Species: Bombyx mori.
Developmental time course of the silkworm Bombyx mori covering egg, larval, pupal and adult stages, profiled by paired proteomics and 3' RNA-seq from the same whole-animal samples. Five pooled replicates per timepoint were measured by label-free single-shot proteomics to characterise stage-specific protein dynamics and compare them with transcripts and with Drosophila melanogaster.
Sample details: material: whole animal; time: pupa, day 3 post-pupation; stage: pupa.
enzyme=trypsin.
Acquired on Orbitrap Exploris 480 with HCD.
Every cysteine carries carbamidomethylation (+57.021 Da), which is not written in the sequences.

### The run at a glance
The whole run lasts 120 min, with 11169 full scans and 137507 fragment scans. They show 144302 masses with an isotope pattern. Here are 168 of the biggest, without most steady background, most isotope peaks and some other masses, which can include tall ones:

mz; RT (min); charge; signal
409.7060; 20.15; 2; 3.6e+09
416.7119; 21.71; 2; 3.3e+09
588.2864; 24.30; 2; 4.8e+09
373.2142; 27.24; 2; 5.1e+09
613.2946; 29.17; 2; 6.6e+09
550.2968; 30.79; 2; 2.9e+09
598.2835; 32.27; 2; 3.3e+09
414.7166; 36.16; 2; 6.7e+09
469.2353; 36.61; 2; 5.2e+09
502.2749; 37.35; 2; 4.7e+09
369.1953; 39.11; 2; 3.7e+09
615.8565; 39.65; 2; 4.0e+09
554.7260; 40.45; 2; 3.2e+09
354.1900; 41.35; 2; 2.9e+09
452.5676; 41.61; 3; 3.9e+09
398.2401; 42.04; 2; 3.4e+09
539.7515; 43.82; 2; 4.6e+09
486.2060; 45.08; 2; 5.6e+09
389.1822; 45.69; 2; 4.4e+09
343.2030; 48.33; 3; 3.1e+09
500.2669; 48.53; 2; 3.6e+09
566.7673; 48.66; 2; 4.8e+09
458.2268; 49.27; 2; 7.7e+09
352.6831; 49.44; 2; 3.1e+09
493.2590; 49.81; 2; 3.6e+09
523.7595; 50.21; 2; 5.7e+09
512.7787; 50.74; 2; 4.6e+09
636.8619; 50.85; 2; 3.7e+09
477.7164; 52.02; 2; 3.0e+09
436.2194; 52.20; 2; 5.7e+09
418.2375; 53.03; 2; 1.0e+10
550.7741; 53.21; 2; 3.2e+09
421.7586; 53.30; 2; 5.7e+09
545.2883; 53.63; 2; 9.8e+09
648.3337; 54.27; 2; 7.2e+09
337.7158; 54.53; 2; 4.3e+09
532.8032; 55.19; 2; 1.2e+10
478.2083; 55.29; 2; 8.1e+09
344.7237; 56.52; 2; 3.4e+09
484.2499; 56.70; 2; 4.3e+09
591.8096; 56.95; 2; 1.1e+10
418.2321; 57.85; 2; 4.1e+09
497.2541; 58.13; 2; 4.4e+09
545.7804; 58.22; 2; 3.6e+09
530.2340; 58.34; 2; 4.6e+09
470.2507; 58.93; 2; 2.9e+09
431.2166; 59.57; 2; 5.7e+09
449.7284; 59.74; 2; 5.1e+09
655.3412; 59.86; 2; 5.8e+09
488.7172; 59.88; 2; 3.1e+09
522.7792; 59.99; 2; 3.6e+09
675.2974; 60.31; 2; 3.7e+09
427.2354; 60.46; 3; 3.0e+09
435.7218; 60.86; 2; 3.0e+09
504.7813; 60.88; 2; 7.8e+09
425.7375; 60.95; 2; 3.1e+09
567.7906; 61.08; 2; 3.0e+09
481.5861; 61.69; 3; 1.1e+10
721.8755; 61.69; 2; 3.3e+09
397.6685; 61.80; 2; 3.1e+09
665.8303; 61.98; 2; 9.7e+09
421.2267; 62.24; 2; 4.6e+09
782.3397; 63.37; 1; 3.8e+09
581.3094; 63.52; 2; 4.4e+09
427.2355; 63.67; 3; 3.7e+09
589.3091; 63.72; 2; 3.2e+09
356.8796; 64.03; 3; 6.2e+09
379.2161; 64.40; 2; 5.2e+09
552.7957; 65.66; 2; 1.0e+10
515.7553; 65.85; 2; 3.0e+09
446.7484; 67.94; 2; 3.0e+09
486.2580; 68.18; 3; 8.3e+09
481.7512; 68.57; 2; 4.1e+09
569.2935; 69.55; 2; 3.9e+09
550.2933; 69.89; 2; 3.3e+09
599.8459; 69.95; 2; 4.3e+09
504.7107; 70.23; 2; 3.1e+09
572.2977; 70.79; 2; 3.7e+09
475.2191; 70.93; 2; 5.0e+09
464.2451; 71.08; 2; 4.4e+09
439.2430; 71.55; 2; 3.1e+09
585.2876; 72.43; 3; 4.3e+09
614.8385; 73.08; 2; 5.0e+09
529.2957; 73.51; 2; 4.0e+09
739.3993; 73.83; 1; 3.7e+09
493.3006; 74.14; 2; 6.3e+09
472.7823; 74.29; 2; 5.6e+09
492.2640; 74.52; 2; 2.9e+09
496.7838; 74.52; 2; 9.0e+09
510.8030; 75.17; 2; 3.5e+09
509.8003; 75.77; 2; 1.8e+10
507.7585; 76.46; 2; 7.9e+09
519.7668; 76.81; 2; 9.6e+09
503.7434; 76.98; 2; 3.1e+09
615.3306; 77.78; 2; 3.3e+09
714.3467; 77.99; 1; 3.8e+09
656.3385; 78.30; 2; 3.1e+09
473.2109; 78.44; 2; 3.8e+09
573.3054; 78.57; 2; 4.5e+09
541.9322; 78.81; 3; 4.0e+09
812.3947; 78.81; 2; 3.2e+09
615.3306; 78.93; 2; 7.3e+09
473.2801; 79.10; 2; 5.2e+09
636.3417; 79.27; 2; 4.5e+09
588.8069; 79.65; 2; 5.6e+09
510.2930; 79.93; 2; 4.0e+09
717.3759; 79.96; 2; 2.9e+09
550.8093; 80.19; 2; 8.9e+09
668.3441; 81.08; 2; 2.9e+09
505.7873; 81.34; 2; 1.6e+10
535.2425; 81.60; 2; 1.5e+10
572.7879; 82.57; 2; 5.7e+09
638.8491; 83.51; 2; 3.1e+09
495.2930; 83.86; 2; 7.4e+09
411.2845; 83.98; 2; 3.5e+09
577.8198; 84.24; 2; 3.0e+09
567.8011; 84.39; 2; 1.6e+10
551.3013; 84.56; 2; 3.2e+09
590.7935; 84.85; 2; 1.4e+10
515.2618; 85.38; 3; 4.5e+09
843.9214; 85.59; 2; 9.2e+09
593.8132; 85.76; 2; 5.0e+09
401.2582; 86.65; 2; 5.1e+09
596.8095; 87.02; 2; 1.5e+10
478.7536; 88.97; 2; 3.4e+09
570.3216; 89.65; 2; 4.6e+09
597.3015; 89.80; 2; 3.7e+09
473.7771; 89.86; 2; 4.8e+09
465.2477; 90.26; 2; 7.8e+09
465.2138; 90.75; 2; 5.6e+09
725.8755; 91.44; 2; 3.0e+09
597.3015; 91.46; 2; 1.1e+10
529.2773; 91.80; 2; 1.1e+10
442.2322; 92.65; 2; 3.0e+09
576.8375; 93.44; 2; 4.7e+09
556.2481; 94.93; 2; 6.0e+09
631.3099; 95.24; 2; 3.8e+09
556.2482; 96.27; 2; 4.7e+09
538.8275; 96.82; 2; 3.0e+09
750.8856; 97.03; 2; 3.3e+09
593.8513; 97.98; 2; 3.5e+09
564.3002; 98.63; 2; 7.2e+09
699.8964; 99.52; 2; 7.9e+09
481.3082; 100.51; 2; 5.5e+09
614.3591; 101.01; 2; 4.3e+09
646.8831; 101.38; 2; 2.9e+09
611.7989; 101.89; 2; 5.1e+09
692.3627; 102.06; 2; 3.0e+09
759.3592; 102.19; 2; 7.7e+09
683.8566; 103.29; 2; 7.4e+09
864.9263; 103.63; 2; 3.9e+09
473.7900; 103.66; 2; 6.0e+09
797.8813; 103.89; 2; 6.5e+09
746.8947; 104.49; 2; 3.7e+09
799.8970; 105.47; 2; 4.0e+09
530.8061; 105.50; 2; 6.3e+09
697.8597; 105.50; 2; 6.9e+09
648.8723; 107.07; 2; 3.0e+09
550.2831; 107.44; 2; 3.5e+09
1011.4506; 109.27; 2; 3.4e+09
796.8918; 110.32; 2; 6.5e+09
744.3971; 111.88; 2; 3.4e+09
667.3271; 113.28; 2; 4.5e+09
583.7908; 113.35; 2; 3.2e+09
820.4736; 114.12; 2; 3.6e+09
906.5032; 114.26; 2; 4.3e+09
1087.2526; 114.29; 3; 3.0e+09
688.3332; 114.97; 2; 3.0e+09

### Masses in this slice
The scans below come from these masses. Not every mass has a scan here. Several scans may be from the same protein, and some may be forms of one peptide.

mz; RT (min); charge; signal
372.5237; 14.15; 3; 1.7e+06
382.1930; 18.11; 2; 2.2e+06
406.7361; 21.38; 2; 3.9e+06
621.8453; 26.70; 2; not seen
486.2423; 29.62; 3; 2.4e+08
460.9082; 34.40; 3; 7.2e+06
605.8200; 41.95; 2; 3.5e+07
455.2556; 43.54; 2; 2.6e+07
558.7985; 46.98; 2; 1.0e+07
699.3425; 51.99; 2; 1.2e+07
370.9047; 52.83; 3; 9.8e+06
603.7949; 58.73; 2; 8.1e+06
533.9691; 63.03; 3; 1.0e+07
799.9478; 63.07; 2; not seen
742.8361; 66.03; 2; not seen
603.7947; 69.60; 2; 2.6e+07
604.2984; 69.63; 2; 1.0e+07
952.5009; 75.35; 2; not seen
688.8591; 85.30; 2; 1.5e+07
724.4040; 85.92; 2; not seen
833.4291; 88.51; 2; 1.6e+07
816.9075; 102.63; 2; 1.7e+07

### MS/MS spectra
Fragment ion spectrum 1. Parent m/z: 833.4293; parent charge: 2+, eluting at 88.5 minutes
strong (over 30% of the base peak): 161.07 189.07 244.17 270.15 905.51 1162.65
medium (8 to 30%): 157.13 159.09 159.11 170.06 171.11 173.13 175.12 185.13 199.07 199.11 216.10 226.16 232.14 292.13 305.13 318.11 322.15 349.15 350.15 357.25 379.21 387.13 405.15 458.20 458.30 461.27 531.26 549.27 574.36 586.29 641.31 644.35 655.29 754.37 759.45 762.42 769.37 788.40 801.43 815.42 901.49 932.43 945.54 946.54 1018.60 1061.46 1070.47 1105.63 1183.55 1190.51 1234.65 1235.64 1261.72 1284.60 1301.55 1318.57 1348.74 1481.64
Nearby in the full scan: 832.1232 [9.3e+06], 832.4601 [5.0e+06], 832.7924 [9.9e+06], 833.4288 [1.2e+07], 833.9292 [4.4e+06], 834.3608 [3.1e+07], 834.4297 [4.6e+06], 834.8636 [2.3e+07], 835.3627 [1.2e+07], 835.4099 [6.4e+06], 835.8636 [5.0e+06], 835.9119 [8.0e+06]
Sequence: GMESVGSIGYQVTIPK
Confidence: 99%
Protein: Uncharacterized protein (101746245, A0A8R2AL55)
Interpreted peaks: {"y2": 244.17, "y3": 357.25, "y4": 458.30, "y8": 905.51, "y9": 1018.60, "y10": 1105.63, "y11": 1162.65, "y12": 1261.72, "y13": 1348.74, "b2": 189.07, "b3": 318.11, "b4": 405.15, "y2-H2O": 226.16, "b4-H2O": 387.13, "a2": 161.07, "internal-GYQ": 349.15}
Another precursor seems to contribute: WYQEEYQFDGFR, 2+, precursor 834.36. Ions: y1 175.12, b2 350.15, y3 379.21, y5 641.31, y6 769.37, y7 932.43, y9 1190.51, y10 1318.57, y11 1481.64

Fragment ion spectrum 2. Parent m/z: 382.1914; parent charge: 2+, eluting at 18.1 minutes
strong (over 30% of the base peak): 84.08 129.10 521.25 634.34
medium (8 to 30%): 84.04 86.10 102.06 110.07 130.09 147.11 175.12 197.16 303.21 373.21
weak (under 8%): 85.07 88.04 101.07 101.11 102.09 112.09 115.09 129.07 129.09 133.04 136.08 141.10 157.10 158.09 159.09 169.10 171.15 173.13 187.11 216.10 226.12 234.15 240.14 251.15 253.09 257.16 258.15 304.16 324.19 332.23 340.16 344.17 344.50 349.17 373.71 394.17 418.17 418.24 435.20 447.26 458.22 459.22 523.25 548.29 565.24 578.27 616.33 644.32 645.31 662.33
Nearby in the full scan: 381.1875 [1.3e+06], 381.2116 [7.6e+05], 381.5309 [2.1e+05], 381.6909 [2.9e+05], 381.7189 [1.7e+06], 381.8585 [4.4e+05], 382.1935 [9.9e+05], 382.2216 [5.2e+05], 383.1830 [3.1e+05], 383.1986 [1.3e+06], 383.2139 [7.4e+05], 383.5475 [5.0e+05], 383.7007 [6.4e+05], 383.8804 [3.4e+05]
Sequence: EKCAAGK
Confidence: 40%
Protein: Sushi, von Willebrand factor type A, EGF and pentraxin domain-containing protein 1 (A0A8R2G890), if the peptide is right
Interpreted peaks: {"y1": 147.11, "y6": 634.34, "b2": 258.15, "b3": 418.17, "y1-H2O": 129.10, "y1-NH3": 130.09, "y2-NH3": 187.11, "y3-H2O": 257.16, "b2-H2O": 240.14, "a1": 102.06, "immonium E-H2O": 84.04, "immonium K-NH3": 84.08, "immonium K": 101.11, "immonium C(cam)": 133.04}

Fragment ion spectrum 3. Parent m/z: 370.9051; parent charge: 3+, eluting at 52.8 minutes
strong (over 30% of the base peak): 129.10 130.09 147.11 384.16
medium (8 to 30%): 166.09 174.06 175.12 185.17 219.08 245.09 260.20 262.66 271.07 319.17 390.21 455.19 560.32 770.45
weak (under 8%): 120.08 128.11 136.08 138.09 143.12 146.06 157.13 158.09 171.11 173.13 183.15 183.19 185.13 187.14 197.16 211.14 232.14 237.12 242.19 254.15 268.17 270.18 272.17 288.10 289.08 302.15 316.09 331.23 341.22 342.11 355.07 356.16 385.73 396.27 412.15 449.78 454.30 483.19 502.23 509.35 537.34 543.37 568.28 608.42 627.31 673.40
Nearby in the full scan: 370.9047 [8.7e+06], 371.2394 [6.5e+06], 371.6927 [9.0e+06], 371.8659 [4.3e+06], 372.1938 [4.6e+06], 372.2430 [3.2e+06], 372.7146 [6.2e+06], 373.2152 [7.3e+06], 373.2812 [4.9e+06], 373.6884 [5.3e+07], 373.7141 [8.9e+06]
Sequence: VIKPLGLASGR
Confidence: 99%
Protein: Sushi, von Willebrand factor type A, EGF and pentraxin domain-containing protein 1 (A0A8R2G890)
Interpreted peaks: {"y1": 175.12, "y2": 232.14, "y3": 319.17, "y4": 390.21, "y6": 560.32, "y7": 673.40, "y8": 770.45, "y8^2": 385.73, "y9^2": 449.78, "b6": 608.42, "y1-NH3": 158.09, "y3-NH3": 302.15, "b4-NH3^2": 211.14, "a2": 185.17}

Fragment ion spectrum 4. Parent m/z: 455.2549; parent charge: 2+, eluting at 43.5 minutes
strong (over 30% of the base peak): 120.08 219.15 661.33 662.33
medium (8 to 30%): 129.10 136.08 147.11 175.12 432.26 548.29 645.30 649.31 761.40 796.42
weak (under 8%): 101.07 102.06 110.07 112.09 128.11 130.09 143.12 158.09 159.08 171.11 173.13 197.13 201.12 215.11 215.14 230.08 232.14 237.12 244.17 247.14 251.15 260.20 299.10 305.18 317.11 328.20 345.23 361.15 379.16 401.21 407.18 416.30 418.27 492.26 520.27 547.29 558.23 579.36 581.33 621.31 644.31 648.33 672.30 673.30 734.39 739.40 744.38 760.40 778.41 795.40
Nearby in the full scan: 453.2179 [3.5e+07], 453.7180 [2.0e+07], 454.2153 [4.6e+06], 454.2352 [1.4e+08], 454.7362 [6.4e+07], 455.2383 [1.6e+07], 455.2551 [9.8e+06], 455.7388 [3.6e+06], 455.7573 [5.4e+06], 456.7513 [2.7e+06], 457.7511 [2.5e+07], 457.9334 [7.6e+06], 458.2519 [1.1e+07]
Sequence: LGGTYIGTK
Confidence: 90%
Protein: Uncharacterized protein (101746245, A0A8R2AL55)
Interpreted peaks: {"y1": 147.11, "y3": 305.18, "y4": 418.27, "y5": 581.33, "y7": 739.40, "y8": 796.42, "b2": 171.11, "y1-H2O": 129.10, "y1-NH3": 130.09, "y4-NH3^2": 201.12, "y8-H2O": 778.41, "a2": 143.12, "immonium Y": 136.08}

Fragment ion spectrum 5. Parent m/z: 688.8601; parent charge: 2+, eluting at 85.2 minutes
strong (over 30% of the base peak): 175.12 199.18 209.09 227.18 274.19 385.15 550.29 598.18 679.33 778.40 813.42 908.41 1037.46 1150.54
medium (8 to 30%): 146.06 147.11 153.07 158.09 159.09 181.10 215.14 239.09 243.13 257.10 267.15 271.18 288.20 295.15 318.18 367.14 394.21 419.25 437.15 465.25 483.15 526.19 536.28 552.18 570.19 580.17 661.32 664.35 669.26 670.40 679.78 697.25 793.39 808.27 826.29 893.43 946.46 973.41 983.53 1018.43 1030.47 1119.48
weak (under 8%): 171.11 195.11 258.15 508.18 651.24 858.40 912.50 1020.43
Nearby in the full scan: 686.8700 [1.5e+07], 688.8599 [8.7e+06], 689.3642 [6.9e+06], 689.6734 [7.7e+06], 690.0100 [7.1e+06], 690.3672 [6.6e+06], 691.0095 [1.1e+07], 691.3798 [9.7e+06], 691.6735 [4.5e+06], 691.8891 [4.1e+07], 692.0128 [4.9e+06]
Sequence: LILEDEQFDVR
Confidence: 99%
Protein: Sushi, von Willebrand factor type A, EGF and pentraxin domain-containing protein 1 (A0A8R2G890)
Interpreted peaks: {"y1": 175.12, "y2": 274.19, "y4": 536.28, "y5": 664.35, "y6": 793.39, "y7": 908.41, "y8": 1037.46, "y9": 1150.54, "b2": 227.18, "y1-NH3": 158.09, "y8-NH3": 1020.43, "a2": 199.18}

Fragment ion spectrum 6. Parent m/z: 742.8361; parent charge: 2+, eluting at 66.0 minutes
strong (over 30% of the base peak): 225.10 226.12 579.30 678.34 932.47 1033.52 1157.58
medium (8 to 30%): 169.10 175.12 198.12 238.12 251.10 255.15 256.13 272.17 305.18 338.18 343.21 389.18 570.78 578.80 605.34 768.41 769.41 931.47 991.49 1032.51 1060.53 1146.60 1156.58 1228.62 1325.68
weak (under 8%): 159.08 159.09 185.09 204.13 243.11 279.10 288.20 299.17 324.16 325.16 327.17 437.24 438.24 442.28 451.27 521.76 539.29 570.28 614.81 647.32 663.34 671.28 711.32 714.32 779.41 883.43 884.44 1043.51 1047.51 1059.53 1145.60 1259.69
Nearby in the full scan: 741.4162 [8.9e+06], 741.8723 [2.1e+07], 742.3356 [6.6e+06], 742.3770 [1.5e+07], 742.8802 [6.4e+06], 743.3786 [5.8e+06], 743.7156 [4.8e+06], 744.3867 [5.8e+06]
Sequence: DYTNPDGTAVEFR
Confidence: 90%
Protein: Sushi, von Willebrand factor type A, EGF and pentraxin domain-containing protein 1 (A0A8R2G890)
Interpreted peaks: {"y1": 175.12, "y7": 779.41, "y9": 991.49, "b2": 279.10, "a2": 251.10}
Another precursor seems to contribute: ASPAPQYYYVAPR, 2+, precursor 741.87. Ions: b2 159.08, b3 256.13, y2 272.17, y3 343.21, y4 442.28, y5 605.34, y6 768.41, y7 931.47, y8 1059.53, y9 1156.58

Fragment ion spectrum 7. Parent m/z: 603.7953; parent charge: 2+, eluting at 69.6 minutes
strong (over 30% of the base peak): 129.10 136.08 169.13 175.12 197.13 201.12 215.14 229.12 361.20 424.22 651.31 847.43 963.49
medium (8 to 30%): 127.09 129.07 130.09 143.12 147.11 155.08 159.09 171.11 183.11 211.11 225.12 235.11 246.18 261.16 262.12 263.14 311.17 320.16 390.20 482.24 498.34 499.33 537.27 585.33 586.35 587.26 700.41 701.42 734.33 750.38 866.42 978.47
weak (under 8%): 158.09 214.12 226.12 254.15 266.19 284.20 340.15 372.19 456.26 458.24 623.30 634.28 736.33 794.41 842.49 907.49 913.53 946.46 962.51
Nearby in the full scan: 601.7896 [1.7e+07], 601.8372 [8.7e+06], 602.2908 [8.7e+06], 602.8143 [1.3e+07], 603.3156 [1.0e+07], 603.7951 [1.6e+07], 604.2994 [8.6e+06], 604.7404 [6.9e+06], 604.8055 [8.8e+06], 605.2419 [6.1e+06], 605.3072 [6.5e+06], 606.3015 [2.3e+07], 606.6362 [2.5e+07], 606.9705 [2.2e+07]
Sequence: EVMPVNFEGGK
Confidence: 99%
Protein: Uncharacterized protein (101746245, A0A8R2AL55)
Interpreted peaks: {"y1": 147.11, "y3": 261.16, "y4": 390.20, "y5": 537.27, "y6": 651.31, "y7": 750.38, "y8": 847.43, "y8^2": 424.22, "y9": 978.47, "b2": 229.12, "y1-H2O": 129.10, "y1-NH3": 130.09, "y4-H2O": 372.19, "y6-NH3": 634.28, "b2-H2O": 211.11, "a2": 201.12, "internal-PV-CO": 169.13, "internal-PV": 197.13, "internal-VN": 214.12, "internal-NF": 262.12, "internal-PVN": 311.17, "internal-PVNF": 458.24}

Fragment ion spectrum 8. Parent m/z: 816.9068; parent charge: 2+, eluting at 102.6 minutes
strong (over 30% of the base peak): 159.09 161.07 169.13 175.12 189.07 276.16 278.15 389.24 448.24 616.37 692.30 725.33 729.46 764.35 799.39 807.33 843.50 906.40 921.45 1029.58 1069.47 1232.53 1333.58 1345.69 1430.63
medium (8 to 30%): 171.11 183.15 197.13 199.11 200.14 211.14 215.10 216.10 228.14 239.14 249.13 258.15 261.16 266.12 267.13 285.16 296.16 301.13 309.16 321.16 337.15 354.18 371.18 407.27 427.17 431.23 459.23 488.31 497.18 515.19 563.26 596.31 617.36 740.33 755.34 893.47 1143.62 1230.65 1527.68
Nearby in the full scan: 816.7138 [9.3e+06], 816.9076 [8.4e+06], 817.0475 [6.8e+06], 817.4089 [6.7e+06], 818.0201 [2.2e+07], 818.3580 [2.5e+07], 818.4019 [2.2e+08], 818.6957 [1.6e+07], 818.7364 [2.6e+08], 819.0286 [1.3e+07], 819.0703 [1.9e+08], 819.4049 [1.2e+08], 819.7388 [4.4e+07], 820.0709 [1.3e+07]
Sequence: GMVDSNWNIGAVLEK
Confidence: 99%
Protein: Uncharacterized protein (101746245, A0A8R2AL55)
Interpreted peaks: {"y2": 276.16, "y3": 389.24, "y4": 488.31, "y6": 616.37, "y7": 729.46, "y8": 843.50, "y9": 1029.58, "y10": 1143.62, "y11": 1230.65, "y12": 1345.69, "b2": 189.07, "y2-H2O": 258.15, "a2": 161.07, "internal-GAV": 228.14, "internal-NIG": 285.16, "immonium W": 159.09}
Another precursor seems to contribute: EGPACPLPVPPTYYVDEDCLR, 3+, precursor 816.71. Ions: y1 175.12, y3 448.24, y4 563.26, y5 692.30, b7 725.33, y6 807.33, y7 906.40, b9 921.45, y8 1069.47, y9 1232.53, y10 1333.58, y11 1430.63, y12 1527.68

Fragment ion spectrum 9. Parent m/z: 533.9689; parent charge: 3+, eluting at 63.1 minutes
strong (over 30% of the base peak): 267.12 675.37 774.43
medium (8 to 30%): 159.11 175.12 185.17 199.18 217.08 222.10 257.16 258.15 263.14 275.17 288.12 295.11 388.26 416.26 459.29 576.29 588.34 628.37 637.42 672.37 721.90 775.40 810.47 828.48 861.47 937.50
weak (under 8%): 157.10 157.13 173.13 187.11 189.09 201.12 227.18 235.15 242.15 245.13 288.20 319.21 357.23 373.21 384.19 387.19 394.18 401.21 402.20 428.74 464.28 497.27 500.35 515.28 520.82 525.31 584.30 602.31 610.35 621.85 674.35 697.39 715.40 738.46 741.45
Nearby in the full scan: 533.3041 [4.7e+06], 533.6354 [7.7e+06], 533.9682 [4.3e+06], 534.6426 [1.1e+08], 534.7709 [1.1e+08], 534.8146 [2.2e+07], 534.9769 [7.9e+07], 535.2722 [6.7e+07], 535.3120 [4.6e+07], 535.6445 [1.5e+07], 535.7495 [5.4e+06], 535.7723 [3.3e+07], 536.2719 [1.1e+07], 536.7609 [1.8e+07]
Sequence: GVVTSDIVGRPTEIR at M+1
Confidence: 80%
Protein: Sushi, von Willebrand factor type A, EGF and pentraxin domain-containing protein 1 (A0A8R2G890), if the peptide is right
Interpreted peaks: {"y1": 175.12, "y2": 288.20, "y7": 828.48, "y8^2": 464.28, "y9^2": 520.82, "y11^2": 621.85, "y13^2": 721.90, "b2": 157.10, "b7": 672.37, "y7-H2O": 810.47}

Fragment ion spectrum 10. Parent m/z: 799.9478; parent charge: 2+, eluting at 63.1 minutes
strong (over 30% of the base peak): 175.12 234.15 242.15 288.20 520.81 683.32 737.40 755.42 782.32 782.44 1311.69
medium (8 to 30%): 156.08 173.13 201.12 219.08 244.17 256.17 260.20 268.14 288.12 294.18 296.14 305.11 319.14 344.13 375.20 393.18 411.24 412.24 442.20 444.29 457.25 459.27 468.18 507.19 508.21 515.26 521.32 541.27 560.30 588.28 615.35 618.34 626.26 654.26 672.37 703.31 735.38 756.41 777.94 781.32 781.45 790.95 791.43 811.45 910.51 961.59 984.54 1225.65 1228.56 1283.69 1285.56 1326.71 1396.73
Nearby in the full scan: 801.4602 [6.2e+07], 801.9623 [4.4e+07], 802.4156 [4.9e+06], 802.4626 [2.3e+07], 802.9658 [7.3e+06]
Sequence: GVVTSDIVGRPTEIR
Confidence: 90%
Protein: Sushi, von Willebrand factor type A, EGF and pentraxin domain-containing protein 1 (A0A8R2G890)
Interpreted peaks: {"y1": 175.12, "y2": 288.20, "y5": 615.35, "y9^2": 520.81, "y12^2": 672.37, "b3": 256.17, "b13": 1311.69, "y7-NH3": 811.45, "y8-NH3": 910.51, "y11-NH3": 1225.65, "y12-NH3": 1326.71, "b6-H2O": 541.27, "p-H2O^2": 790.95, "p-NH3^2": 791.43}

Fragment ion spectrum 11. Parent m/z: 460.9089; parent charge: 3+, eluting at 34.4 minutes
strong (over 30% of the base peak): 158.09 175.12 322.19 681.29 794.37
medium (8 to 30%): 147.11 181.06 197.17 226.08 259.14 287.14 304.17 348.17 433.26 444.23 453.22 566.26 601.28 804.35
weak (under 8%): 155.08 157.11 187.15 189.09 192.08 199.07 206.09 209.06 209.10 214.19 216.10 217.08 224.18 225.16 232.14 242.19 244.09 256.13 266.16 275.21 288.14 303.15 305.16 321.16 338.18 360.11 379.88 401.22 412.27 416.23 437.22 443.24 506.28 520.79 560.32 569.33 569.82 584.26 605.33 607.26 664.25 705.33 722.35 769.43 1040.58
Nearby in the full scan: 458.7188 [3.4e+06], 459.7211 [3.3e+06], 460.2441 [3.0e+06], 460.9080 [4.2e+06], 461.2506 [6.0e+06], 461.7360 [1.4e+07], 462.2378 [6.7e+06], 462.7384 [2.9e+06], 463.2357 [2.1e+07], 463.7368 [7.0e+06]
Sequence: ENPGTLDELHKK
Confidence: 90%
Protein: Uncharacterized protein (101746245, A0A8R2AL55)
Interpreted peaks: {"y1": 147.11, "y2": 275.21, "y3": 412.27, "y6": 769.43, "y9": 1040.58, "y9^2": 520.79, "y10^3": 379.88, "b2": 244.09, "y10-H2O^2": 560.32, "b2-H2O": 226.08, "a2": 216.10}
Another precursor seems to contribute: KIDEDFR, 2+, precursor 461.74. Ions: y1 175.12, b2 242.19, y2 322.19, y3 437.22, y4 566.26, b5 601.28, y5 681.29, y6 794.37

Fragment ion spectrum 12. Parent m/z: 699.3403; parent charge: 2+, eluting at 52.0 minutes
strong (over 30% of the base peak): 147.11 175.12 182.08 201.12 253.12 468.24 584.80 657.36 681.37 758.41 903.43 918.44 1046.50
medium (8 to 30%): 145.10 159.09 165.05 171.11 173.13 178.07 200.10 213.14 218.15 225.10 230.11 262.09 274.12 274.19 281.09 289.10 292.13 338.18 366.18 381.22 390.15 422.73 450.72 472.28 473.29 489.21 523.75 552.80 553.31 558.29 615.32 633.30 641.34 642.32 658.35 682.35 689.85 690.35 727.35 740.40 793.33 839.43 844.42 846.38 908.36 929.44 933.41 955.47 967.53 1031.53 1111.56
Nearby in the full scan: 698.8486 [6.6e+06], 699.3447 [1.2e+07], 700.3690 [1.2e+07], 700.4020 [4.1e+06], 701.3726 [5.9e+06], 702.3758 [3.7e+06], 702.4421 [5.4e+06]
Sequence: TAGAAADLGAAM(ox)YAK
Confidence: 90%
Protein: UBA domain-containing protein (A0A8R2R5I2)
Interpreted peaks: {"y1": 147.11, "y2": 218.15, "y3": 381.22, "y7": 727.35, "y9": 955.47, "y12^2": 584.80, "b3": 230.11, "y2-NH3": 201.12, "a2": 145.10}

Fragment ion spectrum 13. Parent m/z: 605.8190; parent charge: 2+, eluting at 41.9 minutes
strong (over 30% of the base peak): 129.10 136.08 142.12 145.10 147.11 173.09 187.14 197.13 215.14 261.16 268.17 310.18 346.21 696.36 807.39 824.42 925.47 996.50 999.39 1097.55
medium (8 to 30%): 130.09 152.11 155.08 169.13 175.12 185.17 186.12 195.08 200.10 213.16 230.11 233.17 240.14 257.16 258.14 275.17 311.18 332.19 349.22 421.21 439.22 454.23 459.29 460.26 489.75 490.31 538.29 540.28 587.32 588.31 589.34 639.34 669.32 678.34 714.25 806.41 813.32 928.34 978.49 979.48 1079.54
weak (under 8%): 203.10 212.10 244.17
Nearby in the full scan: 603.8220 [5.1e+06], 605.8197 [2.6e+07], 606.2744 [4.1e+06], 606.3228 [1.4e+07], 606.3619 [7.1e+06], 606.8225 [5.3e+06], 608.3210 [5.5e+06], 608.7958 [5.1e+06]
Sequence: LTATQGTVEYK
Confidence: 99%
Protein: Uncharacterized protein (101746245, A0A8R2AL55)
Interpreted peaks: {"y1": 147.11, "y2": 310.18, "y3": 439.22, "y4": 538.29, "y5": 639.34, "y6": 696.36, "y7": 824.42, "y8": 925.47, "y9": 996.50, "y10": 1097.55, "b2": 215.14, "y1-H2O": 129.10, "y1-NH3": 130.09, "y3-H2O": 421.21, "y7-H2O": 806.41, "y7-NH3": 807.39, "y8-H2O^2": 454.23, "y9-H2O": 978.49, "y9-NH3": 979.48, "y9-H2O^2": 489.75, "y10-H2O": 1079.54, "y10-H2O^2": 540.28, "b2-H2O": 197.13, "b3-H2O": 268.17, "a2": 187.14, "internal-TA-CO": 145.10, "internal-TA-H2O": 155.08, "internal-TA": 173.09, "internal-TQ-H2O": 212.10, "internal-TQ": 230.11, "internal-GTV-H2O": 240.14, "internal-GTV": 258.14, "immonium Y": 136.08}

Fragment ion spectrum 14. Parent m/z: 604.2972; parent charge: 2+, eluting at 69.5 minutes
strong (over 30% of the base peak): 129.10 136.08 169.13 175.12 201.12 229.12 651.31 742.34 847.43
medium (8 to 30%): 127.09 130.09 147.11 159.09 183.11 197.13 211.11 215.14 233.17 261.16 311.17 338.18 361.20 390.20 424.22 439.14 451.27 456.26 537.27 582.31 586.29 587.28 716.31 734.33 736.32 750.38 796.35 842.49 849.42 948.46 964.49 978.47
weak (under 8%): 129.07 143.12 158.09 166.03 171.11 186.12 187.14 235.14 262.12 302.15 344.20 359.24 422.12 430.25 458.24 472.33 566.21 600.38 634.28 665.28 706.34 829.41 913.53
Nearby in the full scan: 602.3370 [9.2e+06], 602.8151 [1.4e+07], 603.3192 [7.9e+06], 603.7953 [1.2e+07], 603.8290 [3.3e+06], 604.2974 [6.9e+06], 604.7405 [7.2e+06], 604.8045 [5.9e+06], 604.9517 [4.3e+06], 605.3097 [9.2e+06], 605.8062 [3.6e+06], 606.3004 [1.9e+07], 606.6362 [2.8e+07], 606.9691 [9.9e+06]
Sequence: EVMPVNFEGGK at M+1
Confidence: 99%
Protein: Uncharacterized protein (101746245, A0A8R2AL55)
Interpreted peaks: {"y1": 147.11, "y3": 261.16, "y4": 390.20, "y5": 537.27, "y6": 651.31, "y7": 750.38, "y8": 847.43, "y8^2": 424.22, "y9": 978.47, "b2": 229.12, "y1-H2O": 129.10, "y1-NH3": 130.09, "y2-H2O": 186.12, "y6-NH3": 634.28, "y8-H2O": 829.41, "b2-H2O": 211.11, "a2": 201.12, "internal-PV-CO": 169.13, "internal-PV": 197.13, "internal-NF": 262.12, "internal-PVN": 311.17, "internal-PVNF": 458.24}

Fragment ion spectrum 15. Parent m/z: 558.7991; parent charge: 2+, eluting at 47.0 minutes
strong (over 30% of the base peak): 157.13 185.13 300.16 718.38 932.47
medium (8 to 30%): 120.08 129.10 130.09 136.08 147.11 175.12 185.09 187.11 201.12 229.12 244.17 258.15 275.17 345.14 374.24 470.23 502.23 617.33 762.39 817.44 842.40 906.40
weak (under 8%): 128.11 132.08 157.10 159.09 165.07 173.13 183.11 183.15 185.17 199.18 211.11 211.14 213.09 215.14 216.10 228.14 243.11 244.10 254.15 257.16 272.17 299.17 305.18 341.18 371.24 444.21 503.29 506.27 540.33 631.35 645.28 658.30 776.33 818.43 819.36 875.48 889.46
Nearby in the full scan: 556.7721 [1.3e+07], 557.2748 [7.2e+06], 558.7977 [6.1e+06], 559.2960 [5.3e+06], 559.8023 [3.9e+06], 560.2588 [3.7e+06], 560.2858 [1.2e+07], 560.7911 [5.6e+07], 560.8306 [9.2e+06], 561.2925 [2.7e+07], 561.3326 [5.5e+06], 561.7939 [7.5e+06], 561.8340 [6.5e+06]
Sequence: ALDVTNEVQK
Confidence: 99%
Protein: Sushi, von Willebrand factor type A, EGF and pentraxin domain-containing protein 1 (A0A8R2G890)
Interpreted peaks: {"y1": 147.11, "y2": 275.17, "y3": 374.24, "y4": 503.29, "y5": 617.33, "y6": 718.38, "y7": 817.44, "y8": 932.47, "b2": 185.13, "b3": 300.16, "y1-H2O": 129.10, "y1-NH3": 130.09, "y2-H2O": 257.16, "y2-NH3": 258.15, "a2": 157.13, "internal-VT-CO": 173.13, "internal-VT-H2O": 183.11, "internal-VT": 201.12, "internal-TN": 216.10, "internal-VQ": 228.14, "internal-LD": 229.12, "internal-TNE": 345.14, "internal-VTNE": 444.21}

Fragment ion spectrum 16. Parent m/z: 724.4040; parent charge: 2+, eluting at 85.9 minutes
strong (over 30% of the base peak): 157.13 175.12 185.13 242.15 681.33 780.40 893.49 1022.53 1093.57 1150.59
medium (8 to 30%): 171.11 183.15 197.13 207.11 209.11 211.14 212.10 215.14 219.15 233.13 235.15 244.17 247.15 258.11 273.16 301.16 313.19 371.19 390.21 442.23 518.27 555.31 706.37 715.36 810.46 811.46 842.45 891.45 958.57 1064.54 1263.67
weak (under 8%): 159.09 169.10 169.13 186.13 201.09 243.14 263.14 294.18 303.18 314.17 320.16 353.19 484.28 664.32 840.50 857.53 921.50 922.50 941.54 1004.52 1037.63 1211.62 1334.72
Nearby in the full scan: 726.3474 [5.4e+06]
Sequence: LALGAELVYQSGAR
Confidence: 90%
Protein: Uncharacterized protein (101746245, A0A8R2AL55)
Interpreted peaks: {"y1": 175.12, "y3": 303.18, "y4": 390.21, "y5": 518.27, "y6": 681.33, "y7": 780.40, "y8": 893.49, "y9": 1022.53, "y10": 1093.57, "y11": 1150.59, "y12": 1263.67, "y13": 1334.72, "b2": 185.13, "b6": 555.31, "y9-H2O": 1004.52, "a2": 157.13, "internal-LG": 171.11, "internal-AE": 201.09, "internal-VY-CO": 235.15, "internal-ALG": 242.15, "internal-GAE": 258.11, "internal-VY": 263.14, "internal-ALGA": 313.19, "internal-AEL": 314.17, "internal-LGAE": 371.19}

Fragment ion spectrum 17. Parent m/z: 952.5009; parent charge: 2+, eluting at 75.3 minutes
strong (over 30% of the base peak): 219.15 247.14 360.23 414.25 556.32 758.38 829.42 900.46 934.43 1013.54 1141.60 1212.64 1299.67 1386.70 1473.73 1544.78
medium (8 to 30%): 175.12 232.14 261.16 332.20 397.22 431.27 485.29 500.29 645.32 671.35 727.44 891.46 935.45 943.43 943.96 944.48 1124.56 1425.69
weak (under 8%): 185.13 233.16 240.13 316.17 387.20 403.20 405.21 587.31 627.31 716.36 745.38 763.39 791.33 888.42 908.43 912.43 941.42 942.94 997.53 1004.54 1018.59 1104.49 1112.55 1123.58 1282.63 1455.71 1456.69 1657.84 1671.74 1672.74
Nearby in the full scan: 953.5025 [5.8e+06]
Sequence: VFIASSSAQLAASDAAPAAR
Confidence: 99%
Protein: UBA domain-containing protein (A0A8R2R5I2)
Interpreted peaks: {"y1": 175.12, "y4": 414.25, "y5": 485.29, "y6": 556.32, "y7": 671.35, "y8": 758.38, "y9": 829.42, "y10": 900.46, "y11": 1013.54, "y12": 1141.60, "y13": 1212.64, "y14": 1299.67, "y15": 1386.70, "y16": 1473.73, "y17": 1544.78, "y18": 1657.84, "b2": 247.14, "b3": 360.23, "b4": 431.27, "b8": 763.39, "b9": 891.46, "b10": 1004.54, "y4-NH3": 397.22, "y12-H2O": 1123.58, "y12-NH3": 1124.56, "y16-H2O": 1455.71, "b5-H2O": 500.29, "a2": 219.15, "internal-IA": 185.13, "internal-FI-CO": 233.16, "internal-AAP": 240.13, "internal-FI": 261.16, "internal-FIA": 332.20}

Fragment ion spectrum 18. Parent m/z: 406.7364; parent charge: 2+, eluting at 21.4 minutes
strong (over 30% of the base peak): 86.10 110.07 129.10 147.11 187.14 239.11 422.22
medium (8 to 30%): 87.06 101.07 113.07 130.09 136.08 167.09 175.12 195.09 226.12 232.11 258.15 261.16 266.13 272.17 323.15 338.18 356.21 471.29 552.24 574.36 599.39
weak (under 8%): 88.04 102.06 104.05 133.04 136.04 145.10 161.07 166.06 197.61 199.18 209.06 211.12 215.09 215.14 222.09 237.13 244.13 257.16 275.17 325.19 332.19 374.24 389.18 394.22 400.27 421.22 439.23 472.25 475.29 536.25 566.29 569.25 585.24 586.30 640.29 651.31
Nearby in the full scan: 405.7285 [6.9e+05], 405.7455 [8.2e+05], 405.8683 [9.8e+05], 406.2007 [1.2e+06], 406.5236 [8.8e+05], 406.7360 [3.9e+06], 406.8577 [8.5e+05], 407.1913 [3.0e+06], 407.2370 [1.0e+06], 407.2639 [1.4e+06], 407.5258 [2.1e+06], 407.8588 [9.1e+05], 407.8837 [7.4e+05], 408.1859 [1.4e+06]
Sequence: THVTLNK
Confidence: 99%
Protein: UBA domain-containing protein (A0A8R2R5I2)
Interpreted peaks: {"y1": 147.11, "y2": 261.16, "y3": 374.24, "y4": 475.29, "y5": 574.36, "y6^2": 356.21, "b2": 239.11, "b3": 338.18, "b4": 439.23, "y1-H2O": 129.10, "y1-NH3": 130.09, "y2-NH3": 244.13, "b4-H2O": 421.22, "a2": 211.12, "immonium L/I": 86.10, "immonium N": 87.06, "immonium H": 110.07}

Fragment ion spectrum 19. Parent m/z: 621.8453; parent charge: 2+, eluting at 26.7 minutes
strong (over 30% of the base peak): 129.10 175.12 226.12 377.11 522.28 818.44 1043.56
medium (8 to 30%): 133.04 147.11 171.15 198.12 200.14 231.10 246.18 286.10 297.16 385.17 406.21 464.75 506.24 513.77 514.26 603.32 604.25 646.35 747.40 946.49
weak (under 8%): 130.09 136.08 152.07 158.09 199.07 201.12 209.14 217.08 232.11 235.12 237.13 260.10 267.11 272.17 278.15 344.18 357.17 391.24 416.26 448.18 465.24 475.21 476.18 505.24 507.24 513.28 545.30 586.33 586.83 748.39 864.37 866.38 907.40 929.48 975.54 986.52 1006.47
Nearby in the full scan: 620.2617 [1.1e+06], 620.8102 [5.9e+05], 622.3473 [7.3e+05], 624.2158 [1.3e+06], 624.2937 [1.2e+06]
Sequence: AKPQATTEQLR
Confidence: 99%
Protein: UBA domain-containing protein (A0A8R2R5I2)
Interpreted peaks: {"y1": 175.12, "y3": 416.26, "y4": 545.30, "y5": 646.35, "y6": 747.40, "y7": 818.44, "y8": 946.49, "y9": 1043.56, "y9^2": 522.28, "b2": 200.14, "y1-NH3": 158.09, "y8-H2O^2": 464.75, "y8-NH3^2": 465.24, "y9-H2O^2": 513.28, "y9-NH3^2": 513.77, "internal-PQ-CO": 198.12, "internal-PQ": 226.12, "internal-TE": 231.10, "internal-PQA": 297.16}

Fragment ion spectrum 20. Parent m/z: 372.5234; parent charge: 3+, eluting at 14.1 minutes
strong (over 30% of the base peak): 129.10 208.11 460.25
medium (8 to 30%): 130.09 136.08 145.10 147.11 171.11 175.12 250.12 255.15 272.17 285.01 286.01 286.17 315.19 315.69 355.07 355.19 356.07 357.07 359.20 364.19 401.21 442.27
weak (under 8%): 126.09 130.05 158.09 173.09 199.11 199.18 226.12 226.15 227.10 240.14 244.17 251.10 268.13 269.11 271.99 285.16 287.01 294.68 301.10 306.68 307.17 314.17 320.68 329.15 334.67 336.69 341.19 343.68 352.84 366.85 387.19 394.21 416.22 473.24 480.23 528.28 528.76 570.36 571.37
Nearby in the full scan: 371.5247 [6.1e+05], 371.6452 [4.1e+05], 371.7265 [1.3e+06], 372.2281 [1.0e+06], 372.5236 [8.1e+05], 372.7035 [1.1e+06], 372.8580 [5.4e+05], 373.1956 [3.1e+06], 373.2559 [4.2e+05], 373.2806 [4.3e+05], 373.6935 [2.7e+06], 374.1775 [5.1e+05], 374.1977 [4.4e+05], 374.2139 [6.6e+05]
Sequence: RGDTERPER
Confidence: 90%
Protein: UBA domain-containing protein (A0A8R2R5I2)
Interpreted peaks: {"y1": 175.12, "y3": 401.21, "y5^2": 343.68, "y6^2": 394.21, "y8^2": 480.23, "b3": 329.15, "y1-NH3": 158.09, "y5-H2O^2": 334.67, "p-NH3^3": 366.85}

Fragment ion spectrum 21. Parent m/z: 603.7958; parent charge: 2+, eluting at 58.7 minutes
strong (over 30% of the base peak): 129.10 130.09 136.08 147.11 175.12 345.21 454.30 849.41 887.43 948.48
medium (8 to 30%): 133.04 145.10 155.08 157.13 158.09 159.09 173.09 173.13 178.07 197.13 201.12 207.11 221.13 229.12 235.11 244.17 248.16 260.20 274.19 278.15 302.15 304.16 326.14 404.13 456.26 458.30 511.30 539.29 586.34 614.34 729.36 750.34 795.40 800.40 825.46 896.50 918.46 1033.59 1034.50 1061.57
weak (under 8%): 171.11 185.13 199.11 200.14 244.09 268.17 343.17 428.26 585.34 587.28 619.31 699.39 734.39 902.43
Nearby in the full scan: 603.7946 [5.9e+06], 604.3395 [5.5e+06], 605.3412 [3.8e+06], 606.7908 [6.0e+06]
Sequence: ATFSADCPPLK
Confidence: 99%
Protein: Sushi, von Willebrand factor type A, EGF and pentraxin domain-containing protein 1 (A0A8R2G890)
Interpreted peaks: {"y1": 147.11, "y2": 260.20, "y4": 454.30, "y5": 614.34, "y6": 729.36, "y7": 800.40, "y8": 887.43, "y9": 1034.50, "b2": 173.09, "y1-H2O": 129.10, "y1-NH3": 130.09, "b2-H2O": 155.08, "b3-H2O": 302.15, "a2": 145.10, "immonium C(cam)": 133.04}

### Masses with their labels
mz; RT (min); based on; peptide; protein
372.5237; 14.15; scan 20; RGDTERPER; UBA domain-containing protein (A0A8R2R5I2)
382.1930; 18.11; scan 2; EKCAAGK (only a guess); Sushi, von Willebrand factor type A, EGF and pentraxin domain-containing protein 1 (A0A8R2G890), if the peptide is right
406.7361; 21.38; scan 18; THVTLNK; UBA domain-containing protein (A0A8R2R5I2)
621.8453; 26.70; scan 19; AKPQATTEQLR; UBA domain-containing protein (A0A8R2R5I2)
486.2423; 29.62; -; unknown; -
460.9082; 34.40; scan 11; ENPGTLDELHKK; Uncharacterized protein (A0A8R2AL55)
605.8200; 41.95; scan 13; LTATQGTVEYK; Uncharacterized protein (A0A8R2AL55)
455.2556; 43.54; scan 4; LGGTYIGTK; Uncharacterized protein (A0A8R2AL55)
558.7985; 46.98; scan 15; ALDVTNEVQK; Sushi, von Willebrand factor type A, EGF and pentraxin domain-containing protein 1 (A0A8R2G890)
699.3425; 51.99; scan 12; TAGAAADLGAAM(ox)YAK; UBA domain-containing protein (A0A8R2R5I2)
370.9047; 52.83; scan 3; VIKPLGLASGR; Sushi, von Willebrand factor type A, EGF and pentraxin domain-containing protein 1 (A0A8R2G890)
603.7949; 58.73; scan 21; ATFSADCPPLK; Sushi, von Willebrand factor type A, EGF and pentraxin domain-containing protein 1 (A0A8R2G890)
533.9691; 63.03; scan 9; GVVTSDIVGRPTEIR at M+1 (uncertain); Sushi, von Willebrand factor type A, EGF and pentraxin domain-containing protein 1 (A0A8R2G890), if the peptide is right
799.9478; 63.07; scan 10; GVVTSDIVGRPTEIR; Sushi, von Willebrand factor type A, EGF and pentraxin domain-containing protein 1 (A0A8R2G890)
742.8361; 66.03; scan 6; DYTNPDGTAVEFR; Sushi, von Willebrand factor type A, EGF and pentraxin domain-containing protein 1 (A0A8R2G890)
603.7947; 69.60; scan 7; EVMPVNFEGGK; Uncharacterized protein (A0A8R2AL55)
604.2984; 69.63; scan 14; EVMPVNFEGGK at M+1; Uncharacterized protein (A0A8R2AL55)
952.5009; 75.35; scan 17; VFIASSSAQLAASDAAPAAR; UBA domain-containing protein (A0A8R2R5I2)
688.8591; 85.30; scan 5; LILEDEQFDVR; Sushi, von Willebrand factor type A, EGF and pentraxin domain-containing protein 1 (A0A8R2G890)
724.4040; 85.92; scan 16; LALGAELVYQSGAR; Uncharacterized protein (A0A8R2AL55)
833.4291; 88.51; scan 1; GMESVGSIGYQVTIPK; Uncharacterized protein (A0A8R2AL55)
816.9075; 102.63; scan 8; GMVDSNWNIGAVLEK; Uncharacterized protein (A0A8R2AL55)

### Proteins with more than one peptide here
- Scans 1, 4, 7, 8, 11, 13, 14 and 16: 7 peptides of Uncharacterized protein (101746245, A0A8R2AL55). These scans cover residues 30-41, 44-54, 82-90, 136-146, 180-193, 248-263 and 270-284 of its 315 residues.
- Scans 3, 5, 6, 10, 15 and 21: 6 peptides of Sushi, von Willebrand factor type A, EGF and pentraxin domain-containing protein 1 (A0A8R2G890). These scans cover residues 534-544, 914-926, 1289-1299, 1354-1368, 2721-2730 and 3082-3092 of its 3572 residues. Scans 2 and 9 may belong here too.
- Scans 12, 17, 18, 19 and 20: 5 peptides of UBA domain-containing protein (A0A8R2R5I2). These scans cover residues 36-46, 142-150, 232-251 and 816-837 of its 914 residues.